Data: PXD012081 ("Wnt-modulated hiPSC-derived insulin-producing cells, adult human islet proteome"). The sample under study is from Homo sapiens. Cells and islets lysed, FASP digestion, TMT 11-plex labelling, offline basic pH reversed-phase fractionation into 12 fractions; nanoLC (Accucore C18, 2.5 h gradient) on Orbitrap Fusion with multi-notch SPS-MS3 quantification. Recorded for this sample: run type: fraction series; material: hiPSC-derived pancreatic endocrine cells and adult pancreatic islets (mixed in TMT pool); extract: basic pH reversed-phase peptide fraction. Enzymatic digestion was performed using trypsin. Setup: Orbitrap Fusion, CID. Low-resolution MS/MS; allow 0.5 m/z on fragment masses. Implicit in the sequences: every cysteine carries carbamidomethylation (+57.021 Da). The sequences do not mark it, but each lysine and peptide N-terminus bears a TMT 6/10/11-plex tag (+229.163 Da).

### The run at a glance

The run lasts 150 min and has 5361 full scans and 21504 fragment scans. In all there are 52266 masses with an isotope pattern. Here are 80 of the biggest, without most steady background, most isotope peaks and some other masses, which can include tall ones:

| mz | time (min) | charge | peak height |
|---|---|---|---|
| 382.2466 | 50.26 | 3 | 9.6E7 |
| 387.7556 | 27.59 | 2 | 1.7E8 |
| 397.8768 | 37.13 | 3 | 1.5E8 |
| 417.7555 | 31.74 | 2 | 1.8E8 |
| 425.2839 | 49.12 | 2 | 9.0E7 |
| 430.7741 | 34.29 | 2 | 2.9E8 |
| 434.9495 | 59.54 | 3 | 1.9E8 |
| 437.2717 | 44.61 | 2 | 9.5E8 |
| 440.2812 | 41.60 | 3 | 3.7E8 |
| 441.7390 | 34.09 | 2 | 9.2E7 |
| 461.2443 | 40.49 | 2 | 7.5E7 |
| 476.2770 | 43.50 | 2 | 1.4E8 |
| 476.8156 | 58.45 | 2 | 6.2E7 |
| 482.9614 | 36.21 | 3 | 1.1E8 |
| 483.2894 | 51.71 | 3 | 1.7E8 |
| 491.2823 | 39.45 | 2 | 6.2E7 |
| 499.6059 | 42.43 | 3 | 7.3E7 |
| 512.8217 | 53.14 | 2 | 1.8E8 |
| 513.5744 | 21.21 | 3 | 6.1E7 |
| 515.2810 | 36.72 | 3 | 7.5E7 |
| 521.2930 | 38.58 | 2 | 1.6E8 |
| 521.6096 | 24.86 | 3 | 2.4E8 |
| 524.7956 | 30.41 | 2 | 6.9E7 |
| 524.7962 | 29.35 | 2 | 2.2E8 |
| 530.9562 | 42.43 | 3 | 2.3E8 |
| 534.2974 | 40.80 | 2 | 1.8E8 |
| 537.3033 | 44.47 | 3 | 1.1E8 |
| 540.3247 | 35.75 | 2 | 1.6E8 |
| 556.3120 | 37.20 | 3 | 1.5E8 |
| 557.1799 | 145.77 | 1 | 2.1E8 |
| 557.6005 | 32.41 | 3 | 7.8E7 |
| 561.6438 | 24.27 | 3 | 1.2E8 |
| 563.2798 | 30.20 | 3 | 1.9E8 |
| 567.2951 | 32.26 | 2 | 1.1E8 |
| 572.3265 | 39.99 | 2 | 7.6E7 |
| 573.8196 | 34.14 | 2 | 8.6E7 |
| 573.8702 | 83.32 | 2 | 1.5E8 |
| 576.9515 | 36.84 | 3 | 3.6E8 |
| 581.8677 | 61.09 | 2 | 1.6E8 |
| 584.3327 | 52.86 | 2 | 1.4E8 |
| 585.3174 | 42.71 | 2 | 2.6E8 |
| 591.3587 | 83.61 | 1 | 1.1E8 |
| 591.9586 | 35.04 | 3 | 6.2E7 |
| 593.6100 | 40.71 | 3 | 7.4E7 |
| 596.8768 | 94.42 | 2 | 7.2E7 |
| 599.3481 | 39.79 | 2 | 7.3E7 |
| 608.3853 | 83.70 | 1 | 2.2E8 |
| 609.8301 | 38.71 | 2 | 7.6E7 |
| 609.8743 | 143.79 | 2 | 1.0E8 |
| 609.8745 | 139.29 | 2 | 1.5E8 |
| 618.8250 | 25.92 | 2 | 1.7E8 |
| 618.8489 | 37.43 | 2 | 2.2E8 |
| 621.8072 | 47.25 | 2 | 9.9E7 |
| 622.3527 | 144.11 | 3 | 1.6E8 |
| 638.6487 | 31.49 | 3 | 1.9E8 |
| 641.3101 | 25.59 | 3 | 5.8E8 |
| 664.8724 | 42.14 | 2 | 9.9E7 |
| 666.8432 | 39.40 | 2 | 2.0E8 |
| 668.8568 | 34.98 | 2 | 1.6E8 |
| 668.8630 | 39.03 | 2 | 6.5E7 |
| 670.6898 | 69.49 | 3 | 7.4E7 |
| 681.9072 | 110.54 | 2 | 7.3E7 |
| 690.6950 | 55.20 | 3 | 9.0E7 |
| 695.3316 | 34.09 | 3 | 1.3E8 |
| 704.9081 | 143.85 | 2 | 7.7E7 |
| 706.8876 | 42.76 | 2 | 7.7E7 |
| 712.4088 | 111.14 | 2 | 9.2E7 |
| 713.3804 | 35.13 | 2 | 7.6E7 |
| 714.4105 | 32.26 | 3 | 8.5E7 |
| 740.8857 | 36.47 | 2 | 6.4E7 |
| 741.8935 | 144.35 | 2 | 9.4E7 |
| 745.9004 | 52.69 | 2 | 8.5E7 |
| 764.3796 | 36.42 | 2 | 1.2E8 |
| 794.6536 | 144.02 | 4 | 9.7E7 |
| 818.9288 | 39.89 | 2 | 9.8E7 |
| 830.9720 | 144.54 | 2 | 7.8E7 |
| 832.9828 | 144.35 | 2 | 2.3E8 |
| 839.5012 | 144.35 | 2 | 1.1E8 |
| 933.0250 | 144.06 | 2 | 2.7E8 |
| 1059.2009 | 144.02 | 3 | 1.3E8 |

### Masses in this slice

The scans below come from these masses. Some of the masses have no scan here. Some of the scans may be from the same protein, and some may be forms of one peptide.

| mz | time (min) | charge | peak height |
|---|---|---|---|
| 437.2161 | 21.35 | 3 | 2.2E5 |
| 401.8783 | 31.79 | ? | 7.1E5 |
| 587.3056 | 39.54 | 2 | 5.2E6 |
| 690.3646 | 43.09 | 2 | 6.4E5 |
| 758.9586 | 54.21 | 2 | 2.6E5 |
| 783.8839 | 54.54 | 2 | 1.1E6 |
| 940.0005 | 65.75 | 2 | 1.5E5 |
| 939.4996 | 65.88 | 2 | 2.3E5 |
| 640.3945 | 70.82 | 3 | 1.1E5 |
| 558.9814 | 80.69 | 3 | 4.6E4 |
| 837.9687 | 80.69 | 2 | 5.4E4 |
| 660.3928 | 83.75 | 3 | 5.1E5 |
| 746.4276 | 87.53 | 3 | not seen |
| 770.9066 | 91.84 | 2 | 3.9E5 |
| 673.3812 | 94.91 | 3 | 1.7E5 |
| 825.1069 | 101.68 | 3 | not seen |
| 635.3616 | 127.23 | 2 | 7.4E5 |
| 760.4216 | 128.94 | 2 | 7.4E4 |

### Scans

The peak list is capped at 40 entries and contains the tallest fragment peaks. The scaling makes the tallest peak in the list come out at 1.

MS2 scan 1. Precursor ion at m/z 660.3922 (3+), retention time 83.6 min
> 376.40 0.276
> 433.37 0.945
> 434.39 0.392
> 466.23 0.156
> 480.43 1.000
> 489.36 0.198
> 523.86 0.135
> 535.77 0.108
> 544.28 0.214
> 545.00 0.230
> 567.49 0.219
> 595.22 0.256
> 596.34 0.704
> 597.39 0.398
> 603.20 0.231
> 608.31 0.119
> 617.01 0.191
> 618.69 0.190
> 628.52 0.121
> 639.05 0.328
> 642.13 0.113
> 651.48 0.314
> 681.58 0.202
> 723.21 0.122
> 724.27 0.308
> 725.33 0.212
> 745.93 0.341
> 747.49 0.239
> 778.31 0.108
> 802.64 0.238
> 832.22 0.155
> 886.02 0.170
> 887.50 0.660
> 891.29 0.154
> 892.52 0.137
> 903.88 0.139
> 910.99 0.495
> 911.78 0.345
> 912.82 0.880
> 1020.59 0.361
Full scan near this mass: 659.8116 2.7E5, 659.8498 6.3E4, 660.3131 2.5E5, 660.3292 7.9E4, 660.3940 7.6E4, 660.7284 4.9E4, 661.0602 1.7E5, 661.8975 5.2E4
Interpretation: SGLKDSSVEELK [0.99]
Source protein: RNA polymerase II-associated protein 3 (RPAP3, Q9H6T3)
Annotation: 376.40: y1, 480.43: b5++, 489.36: y2, 523.86: b6++, 567.49: b7++, 617.01: b8++, 681.58: b9++, 745.93: b10++, 747.49: y4, 802.64: b11++, 832.22: y11++, 1020.59: y7

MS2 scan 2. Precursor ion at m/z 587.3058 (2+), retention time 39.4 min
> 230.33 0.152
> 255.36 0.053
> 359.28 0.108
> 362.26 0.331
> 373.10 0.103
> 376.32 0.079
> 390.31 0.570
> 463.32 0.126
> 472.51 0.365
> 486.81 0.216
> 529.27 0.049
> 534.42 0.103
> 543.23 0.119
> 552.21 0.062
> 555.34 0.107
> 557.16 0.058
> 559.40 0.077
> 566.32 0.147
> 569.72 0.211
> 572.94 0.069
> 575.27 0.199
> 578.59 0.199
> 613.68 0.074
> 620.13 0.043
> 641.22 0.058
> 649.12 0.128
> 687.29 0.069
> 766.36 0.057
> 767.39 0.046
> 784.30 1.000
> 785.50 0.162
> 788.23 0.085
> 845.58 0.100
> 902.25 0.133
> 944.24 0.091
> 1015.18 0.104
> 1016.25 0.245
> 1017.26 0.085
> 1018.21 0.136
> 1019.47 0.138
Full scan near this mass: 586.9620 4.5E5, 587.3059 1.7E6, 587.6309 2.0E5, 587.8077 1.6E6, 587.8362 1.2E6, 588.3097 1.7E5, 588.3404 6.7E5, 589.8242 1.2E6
Interpretation: CPPGFGGPR [0.99]
Source protein: Protein crumbs homolog 2 (CRB2, Q5IJ48)
Annotation: 362.26: a1, 390.31: b1, 566.32: b3-H2O, 641.22: b4, 687.29: y7, 766.36: y8-H2O, 784.30: y8, 785.50: y8 isotope, 788.23: b5, 845.58: b6, 902.25: b7

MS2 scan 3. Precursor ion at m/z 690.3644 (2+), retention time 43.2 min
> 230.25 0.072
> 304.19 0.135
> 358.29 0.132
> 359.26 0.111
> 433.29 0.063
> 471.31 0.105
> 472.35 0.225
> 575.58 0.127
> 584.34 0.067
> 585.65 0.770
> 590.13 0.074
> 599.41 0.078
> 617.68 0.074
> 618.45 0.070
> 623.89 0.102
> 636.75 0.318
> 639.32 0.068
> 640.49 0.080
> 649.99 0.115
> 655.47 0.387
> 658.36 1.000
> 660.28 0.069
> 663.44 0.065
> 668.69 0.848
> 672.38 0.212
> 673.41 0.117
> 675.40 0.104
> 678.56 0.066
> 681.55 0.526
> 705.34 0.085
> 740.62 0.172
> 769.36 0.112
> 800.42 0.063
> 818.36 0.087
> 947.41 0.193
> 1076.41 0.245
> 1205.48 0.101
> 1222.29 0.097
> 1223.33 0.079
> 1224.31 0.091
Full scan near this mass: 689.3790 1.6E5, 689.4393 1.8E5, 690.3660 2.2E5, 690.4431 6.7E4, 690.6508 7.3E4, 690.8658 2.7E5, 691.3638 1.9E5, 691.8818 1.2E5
Interpretation: STSLSIEEER [0.99]
Source protein: Short transient receptor potential channel 6 (TRPC6, Q9Y210)
Annotation: 304.19: y2, 433.29: y3, 590.13: a4, 675.40: y5, 681.55: precursor-H2O++, 705.34: b5, 800.42: b6-H2O, 818.36: b6, 947.41: b7, 1076.41: b8, 1205.48: b9

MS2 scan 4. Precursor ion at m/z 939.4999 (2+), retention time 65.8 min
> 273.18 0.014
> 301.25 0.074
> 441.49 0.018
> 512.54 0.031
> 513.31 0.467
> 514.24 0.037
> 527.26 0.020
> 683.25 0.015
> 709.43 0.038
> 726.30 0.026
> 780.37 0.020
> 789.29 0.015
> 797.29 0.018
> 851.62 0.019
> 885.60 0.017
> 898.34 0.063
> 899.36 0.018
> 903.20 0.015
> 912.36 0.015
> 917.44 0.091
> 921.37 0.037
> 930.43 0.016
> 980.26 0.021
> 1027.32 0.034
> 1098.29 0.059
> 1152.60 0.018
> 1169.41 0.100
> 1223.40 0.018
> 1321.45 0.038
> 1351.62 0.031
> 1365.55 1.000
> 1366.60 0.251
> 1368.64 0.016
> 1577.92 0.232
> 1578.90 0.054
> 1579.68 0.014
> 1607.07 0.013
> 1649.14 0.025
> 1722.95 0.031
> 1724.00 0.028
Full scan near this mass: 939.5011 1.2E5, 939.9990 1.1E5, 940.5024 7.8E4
Interpretation: APDPVAAETAAQGPTPR [0.99]
Source protein: Acyl-CoA (8-3)-desaturase (FADS1, O60427)
Annotation: 301.25: b1, 513.31: b3, 527.26: y5, 709.43: b5, 726.30: y7, 898.34: y9, 899.36: y9 isotope, 980.26: b8, 1027.32: y10, 1098.29: y11, 1169.41: y12, 1351.62: b12, 1365.55: y14, 1366.60: y14 isotope, 1577.92: y16, 1578.90: y16 isotope

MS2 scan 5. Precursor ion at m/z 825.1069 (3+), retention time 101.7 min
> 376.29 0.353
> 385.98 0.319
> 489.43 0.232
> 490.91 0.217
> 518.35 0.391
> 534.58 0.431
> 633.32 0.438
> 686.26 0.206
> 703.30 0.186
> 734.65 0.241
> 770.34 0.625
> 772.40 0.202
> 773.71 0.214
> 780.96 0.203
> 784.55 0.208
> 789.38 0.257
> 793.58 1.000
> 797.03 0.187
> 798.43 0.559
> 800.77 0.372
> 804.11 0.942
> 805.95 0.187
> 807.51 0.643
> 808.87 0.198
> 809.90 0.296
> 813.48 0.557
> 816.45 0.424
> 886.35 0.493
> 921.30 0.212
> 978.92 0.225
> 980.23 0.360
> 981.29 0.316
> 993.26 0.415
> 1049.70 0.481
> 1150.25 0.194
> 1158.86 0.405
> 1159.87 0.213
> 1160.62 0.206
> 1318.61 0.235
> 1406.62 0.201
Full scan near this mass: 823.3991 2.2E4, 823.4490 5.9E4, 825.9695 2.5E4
Interpretation: ALVNTTGYQNDSPLHDAAK [0.99]
Source protein: BRCA1-associated RING domain protein 1 (BARD1, Q99728)
Annotation: 376.29: y1, 385.98: y5++ or a2, 490.91: y7++, 518.35: y3, 534.58: y8++, 633.32: y4, 770.34: y5, 886.35: b7, 921.30: b15++, 978.92: b16++, 1049.70: b18++ or b8, 1406.62: b11

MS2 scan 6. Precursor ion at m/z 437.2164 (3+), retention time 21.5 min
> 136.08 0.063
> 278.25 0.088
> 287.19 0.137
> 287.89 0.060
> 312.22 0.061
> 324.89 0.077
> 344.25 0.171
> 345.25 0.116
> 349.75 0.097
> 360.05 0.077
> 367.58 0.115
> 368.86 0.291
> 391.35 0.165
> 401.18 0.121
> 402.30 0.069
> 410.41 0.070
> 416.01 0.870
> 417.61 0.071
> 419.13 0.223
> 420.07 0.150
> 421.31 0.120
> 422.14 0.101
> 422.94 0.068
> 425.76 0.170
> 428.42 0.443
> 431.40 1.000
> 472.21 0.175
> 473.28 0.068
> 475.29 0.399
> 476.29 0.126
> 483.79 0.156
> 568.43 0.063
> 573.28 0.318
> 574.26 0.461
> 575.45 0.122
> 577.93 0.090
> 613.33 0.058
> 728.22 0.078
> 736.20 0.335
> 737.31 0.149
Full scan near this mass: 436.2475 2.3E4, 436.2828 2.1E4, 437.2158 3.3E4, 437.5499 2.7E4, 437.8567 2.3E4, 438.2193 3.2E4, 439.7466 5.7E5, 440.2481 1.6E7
Interpretation: NMVYTCHR [0.99]
Source protein: Retinoic acid receptor gamma (RARG, P13631) (or a close relative)
Annotation: 136.08: imm(Y), 278.25: y4-H2O++, 287.19: y4++, 312.22: y2, 344.25: b1, 368.86: y5++, 431.40: precursor-H2O+++, 472.21: y3, 473.28: y3 isotope, 475.29: b2, 476.29: b2 isotope, 483.79: y7++, 568.43: b7++, 573.28: y4, 574.26: b3, 575.45: b3 isotope, 736.20: y5

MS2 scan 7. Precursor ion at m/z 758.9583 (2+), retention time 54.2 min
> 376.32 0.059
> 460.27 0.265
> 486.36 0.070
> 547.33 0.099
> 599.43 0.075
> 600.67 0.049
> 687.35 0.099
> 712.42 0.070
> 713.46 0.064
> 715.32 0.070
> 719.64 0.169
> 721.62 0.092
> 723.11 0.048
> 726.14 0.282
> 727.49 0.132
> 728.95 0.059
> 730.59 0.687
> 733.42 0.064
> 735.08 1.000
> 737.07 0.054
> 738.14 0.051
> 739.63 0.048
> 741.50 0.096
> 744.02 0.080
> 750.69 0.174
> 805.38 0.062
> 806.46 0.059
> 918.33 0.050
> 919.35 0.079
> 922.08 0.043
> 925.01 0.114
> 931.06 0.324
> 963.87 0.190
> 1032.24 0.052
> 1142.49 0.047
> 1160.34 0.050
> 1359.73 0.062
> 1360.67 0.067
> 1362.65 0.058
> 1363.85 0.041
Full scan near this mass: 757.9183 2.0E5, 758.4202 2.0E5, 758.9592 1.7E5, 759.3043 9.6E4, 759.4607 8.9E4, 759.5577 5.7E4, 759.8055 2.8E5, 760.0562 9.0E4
Interpretation: QQIIATQEK [0.90]
Source protein: Rootletin (CROCC, Q5TZA2)
Annotation: 376.32: y1, 460.27: y6++, 486.36: b2, 599.43: b3, 712.42: b4, 805.38: y5

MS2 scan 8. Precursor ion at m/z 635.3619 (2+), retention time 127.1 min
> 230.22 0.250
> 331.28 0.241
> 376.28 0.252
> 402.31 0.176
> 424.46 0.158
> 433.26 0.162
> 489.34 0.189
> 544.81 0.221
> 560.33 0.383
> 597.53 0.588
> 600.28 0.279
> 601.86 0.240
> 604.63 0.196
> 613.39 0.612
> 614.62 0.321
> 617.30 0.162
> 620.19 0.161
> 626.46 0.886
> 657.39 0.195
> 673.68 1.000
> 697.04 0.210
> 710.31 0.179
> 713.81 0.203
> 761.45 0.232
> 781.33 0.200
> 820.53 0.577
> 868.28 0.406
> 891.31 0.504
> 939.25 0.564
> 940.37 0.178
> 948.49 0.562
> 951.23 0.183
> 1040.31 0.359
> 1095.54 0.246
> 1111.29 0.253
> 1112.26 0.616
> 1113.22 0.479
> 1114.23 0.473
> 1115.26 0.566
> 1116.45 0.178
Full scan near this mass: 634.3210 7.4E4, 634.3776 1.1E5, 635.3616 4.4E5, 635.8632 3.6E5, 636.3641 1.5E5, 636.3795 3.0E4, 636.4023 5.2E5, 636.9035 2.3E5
Interpretation: TASALFAGFR [0.99]
Source protein: WD repeat-containing protein 36 (WDR36, Q8NI36)
Annotation: 331.28: b1, 402.31: b2, 433.26: y4-NH3, 489.34: b3, 560.33: b4, 597.53: y5, 626.46: precursor-H2O++, 710.31: y6, 781.33: y7, 820.53: b6, 868.28: y8, 891.31: b7, 939.25: y9, 940.37: y9 isotope, 948.49: b8, 1095.54: b9

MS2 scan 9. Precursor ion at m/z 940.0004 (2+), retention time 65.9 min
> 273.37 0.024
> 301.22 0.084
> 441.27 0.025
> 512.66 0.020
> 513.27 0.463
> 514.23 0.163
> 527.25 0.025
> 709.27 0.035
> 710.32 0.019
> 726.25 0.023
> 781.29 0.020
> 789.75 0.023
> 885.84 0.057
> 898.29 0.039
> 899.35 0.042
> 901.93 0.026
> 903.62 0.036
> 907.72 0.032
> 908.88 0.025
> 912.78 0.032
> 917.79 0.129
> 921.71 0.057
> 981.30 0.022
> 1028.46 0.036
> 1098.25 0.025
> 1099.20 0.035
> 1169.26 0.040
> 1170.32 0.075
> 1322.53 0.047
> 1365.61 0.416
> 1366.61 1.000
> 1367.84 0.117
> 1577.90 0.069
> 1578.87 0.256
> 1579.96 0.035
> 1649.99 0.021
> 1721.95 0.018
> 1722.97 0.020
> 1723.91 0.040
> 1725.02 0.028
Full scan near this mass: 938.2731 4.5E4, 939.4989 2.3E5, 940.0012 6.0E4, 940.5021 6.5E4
Interpretation: APDPVAAETAAQGPTPR selected as M+1 [0.95] or APDPVAAETAAQ[Deamidated]GPTPR [0.05]
Either deamidation, or the instrument picked a heavier isotope.
Source protein: Acyl-CoA (8-3)-desaturase (FADS1, O60427)
Annotation under the best match: 301.22: b1, 513.27: b3, 514.23: b3 isotope, 527.25: y5, 726.25: y7, 898.29: y9, 1365.61: y14, 1577.90: y16, 1578.87: a15

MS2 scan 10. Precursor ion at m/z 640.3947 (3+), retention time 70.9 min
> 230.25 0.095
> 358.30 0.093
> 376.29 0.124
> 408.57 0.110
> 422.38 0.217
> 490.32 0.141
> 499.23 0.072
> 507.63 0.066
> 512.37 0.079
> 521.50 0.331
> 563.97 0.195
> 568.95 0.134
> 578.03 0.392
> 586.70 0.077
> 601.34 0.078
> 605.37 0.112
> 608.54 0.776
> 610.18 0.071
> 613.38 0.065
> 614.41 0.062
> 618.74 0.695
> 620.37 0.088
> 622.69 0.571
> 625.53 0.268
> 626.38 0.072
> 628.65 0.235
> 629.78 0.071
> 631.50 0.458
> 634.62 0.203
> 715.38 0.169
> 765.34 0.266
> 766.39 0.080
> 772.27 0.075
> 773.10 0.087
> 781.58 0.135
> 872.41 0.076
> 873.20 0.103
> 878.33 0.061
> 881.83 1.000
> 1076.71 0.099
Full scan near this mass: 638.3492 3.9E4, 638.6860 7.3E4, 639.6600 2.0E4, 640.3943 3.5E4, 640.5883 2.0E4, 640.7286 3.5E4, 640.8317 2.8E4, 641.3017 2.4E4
Interpretation: QKQPTIFQNK [0.99]
Source protein: Small ribosomal subunit protein uS17 (RPS11, P62280)
Annotation: 376.29: y1, 422.38: b3++, 490.32: y2 or y6++, 512.37: b5-H2O++, 521.50: b5++ or y9+++, 568.95: b6-H2O++, 578.03: b6++, 601.34: y3-NH3, 634.62: precursor-H2O+++, 715.38: b2 or b8++, 765.34: y4, 766.39: y4 isotope, 781.58: y9++, 878.33: y5, 1076.71: y7

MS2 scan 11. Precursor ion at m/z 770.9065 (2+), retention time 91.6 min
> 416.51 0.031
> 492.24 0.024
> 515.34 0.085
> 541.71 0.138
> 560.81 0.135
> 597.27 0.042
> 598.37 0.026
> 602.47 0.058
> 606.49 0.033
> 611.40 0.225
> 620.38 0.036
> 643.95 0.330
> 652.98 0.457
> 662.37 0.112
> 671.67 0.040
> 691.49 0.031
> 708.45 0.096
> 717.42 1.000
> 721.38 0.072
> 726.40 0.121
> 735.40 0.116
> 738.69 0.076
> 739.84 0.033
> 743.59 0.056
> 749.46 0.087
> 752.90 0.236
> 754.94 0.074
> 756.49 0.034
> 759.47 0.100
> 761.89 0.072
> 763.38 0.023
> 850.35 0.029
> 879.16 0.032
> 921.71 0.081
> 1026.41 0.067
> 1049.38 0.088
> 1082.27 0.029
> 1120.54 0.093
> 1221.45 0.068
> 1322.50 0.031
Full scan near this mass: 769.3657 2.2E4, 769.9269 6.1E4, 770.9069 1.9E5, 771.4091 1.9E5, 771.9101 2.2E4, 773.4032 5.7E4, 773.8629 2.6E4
Interpretation: SVVFTSAQATTEA [0.99]
Source protein: Carbonic anhydrase 14 (CA14, Q9ULX7)
Annotation: 492.24: y5, 515.34: b3, 620.38: y6, 662.37: b4, 735.40: a5, 761.89: precursor-H2O++, 763.38: b5, 850.35: b6, 879.16: y9, 921.71: b7, 1026.41: y10, 1049.38: b8, 1120.54: b9, 1221.45: b10, 1322.50: b11

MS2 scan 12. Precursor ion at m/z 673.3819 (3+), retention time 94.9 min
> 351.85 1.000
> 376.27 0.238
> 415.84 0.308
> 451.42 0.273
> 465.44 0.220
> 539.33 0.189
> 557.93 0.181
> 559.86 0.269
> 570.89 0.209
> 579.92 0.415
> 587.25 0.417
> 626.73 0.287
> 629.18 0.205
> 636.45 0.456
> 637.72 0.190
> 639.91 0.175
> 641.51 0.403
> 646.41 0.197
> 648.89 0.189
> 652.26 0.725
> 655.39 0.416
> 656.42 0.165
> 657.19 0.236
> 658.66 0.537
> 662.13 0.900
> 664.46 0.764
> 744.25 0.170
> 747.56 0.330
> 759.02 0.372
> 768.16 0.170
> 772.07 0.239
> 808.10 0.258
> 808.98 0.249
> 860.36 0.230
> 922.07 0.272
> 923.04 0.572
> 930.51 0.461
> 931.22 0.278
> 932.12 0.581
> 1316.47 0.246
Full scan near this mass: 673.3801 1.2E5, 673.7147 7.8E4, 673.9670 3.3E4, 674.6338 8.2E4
Interpretation: KDQVTQLSQELDR [0.99]
Source protein: Progesterone-induced-blocking factor 1 (PIBF1, Q8WXW3)
Annotation: 351.85: b2++, 415.84: b3++, 465.44: b4++, 570.89: b6-H2O++, 579.92: b6++, 587.25: b1, 636.45: b7++, 658.66: y11++, 744.25: b9++, 808.10: b10++, 860.36: y7, 1316.47: y11

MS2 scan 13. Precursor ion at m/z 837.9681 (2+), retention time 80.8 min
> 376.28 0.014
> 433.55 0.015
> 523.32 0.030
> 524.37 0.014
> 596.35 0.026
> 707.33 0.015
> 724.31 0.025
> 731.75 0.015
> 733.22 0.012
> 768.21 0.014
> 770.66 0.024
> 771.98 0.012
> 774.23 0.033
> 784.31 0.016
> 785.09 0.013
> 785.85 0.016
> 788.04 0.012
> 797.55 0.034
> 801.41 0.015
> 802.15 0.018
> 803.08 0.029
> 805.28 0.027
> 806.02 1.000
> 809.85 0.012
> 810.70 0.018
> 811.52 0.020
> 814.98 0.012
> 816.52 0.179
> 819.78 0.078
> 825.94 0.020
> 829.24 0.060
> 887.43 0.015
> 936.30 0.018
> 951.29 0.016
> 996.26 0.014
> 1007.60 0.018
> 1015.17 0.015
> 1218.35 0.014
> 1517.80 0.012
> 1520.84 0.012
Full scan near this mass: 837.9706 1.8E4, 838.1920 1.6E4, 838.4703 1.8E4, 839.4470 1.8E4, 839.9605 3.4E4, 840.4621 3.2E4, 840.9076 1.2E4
Interpretation: YM[Oxidation]QAVIQYGK [0.90]
Source protein: Peptidyl-prolyl cis-trans isomerase FKBP5 (FKBP5, Q13451)
Annotation: 523.32: b2-NH3, 596.35: y3, 724.31: y4

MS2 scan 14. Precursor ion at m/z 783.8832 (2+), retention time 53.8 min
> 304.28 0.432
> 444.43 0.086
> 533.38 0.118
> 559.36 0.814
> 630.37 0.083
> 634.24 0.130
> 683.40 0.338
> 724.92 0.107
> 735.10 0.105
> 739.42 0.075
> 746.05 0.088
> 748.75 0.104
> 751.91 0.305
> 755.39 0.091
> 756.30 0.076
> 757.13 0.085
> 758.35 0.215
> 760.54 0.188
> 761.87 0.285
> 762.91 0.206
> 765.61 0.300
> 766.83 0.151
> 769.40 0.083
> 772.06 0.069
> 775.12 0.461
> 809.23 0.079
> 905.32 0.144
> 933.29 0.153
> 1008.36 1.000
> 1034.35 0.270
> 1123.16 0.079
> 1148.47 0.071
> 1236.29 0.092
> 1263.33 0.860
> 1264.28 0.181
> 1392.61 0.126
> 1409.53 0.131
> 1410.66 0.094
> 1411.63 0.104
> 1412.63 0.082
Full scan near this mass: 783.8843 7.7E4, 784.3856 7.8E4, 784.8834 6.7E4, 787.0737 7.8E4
Interpretation: TLDAQFENDER [0.99]
Source protein: Telomeric repeat-binding factor 1 (TERF1, P54274)
Annotation: 304.28: y2, 444.43: b2, 533.38: y4, 559.36: b3, 630.37: b4, 758.35: b5, 775.12: precursor-H2O++, 809.23: y6, 905.32: b6, 1008.36: y8, 1034.35: b7, 1123.16: y9, 1148.47: b8, 1236.29: y10, 1263.33: b9, 1264.28: b9 isotope, 1392.61: b10

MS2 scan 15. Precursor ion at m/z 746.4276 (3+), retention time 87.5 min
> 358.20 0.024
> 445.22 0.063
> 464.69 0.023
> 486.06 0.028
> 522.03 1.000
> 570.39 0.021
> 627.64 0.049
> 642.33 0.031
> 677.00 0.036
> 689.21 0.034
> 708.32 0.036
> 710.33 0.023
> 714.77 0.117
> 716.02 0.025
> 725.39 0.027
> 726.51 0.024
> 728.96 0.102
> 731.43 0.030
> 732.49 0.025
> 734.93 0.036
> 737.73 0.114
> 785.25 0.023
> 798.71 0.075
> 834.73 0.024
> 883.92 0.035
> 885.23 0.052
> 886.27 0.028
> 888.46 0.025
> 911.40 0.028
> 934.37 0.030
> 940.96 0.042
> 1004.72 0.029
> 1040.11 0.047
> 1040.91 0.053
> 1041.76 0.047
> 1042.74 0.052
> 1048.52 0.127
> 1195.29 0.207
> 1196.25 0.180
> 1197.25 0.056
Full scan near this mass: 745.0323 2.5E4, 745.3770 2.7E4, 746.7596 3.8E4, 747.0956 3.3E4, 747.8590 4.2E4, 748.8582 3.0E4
Interpretation: QLVKDPNVENPEQIR [0.99]
Source protein: Telomerase-binding protein EST1A (SMG6, Q86US8)
Annotation: 358.20: b1, 522.03: b5++, 642.33: y5, 677.00: b8++, 883.92: y13++, 885.23: y7, 886.27: y7 isotope, 911.40: b12++, 1042.74: b5, 1195.29: y10, 1196.25: y10 isotope

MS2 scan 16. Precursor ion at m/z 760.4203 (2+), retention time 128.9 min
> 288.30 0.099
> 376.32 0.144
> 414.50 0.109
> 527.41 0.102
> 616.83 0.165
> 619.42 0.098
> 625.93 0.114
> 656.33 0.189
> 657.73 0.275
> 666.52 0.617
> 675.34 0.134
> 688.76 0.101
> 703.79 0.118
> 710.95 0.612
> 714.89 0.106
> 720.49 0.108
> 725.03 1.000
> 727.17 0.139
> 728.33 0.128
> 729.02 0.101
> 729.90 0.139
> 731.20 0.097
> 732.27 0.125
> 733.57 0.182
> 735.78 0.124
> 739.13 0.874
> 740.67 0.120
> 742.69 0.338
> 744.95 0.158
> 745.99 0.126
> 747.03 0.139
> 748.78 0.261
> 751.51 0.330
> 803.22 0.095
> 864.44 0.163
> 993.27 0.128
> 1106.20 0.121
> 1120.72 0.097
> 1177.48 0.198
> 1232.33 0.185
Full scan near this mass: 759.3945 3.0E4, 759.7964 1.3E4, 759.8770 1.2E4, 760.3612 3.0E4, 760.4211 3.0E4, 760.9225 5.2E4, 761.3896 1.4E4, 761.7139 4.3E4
Interpretation: LAIETTMNEIR [0.99]
Source protein: KICSTOR complex protein SZT2 (SZT2, Q5T011)
Annotation: 288.30: y2, 527.41: b3, 656.33: b4, 751.51: precursor-H2O++, 864.44: y7, 993.27: y8, 1177.48: y10

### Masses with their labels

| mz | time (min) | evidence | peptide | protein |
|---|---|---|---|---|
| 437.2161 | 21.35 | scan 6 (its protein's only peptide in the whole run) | NMVYTCHR | RARG (or a close relative) (rests on one peptide) |
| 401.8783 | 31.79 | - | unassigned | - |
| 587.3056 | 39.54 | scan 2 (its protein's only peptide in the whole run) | CPPGFGGPR | CRB2 (rests on one peptide) |
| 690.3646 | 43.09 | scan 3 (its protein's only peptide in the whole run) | STSLSIEEER | TRPC6 (rests on one peptide) |
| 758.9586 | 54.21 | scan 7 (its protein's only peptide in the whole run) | QQIIATQEK | CROCC (rests on one peptide) |
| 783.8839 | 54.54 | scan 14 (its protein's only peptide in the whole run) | TLDAQFENDER | TERF1 (rests on one peptide) |
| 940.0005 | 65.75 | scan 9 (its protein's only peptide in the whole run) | APDPVAAETAAQGPTPR selected as M+1 | FADS1 (rests on one peptide) |
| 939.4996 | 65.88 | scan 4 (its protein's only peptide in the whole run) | APDPVAAETAAQGPTPR | FADS1 (rests on one peptide) |
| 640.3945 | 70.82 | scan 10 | QKQPTIFQNK | RPS11 |
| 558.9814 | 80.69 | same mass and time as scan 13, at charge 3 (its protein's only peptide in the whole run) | YM[Oxidation]QAVIQYGK | FKBP5 (rests on one peptide) |
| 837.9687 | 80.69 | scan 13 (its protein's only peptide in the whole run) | YM[Oxidation]QAVIQYGK | FKBP5 (rests on one peptide) |
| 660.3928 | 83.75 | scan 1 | SGLKDSSVEELK | RPAP3 |
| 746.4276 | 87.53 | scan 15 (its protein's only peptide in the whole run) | QLVKDPNVENPEQIR | SMG6 (rests on one peptide) |
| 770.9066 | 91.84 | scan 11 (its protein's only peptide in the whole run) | SVVFTSAQATTEA | CA14 (rests on one peptide) |
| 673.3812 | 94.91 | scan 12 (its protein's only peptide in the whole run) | KDQVTQLSQELDR | PIBF1 (rests on one peptide) |
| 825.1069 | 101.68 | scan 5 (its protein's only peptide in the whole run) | ALVNTTGYQNDSPLHDAAK | BARD1 (rests on one peptide) |
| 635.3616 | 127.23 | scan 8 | TASALFAGFR | WDR36 |
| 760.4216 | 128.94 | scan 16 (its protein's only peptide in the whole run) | LAIETTMNEIR | SZT2 (rests on one peptide) |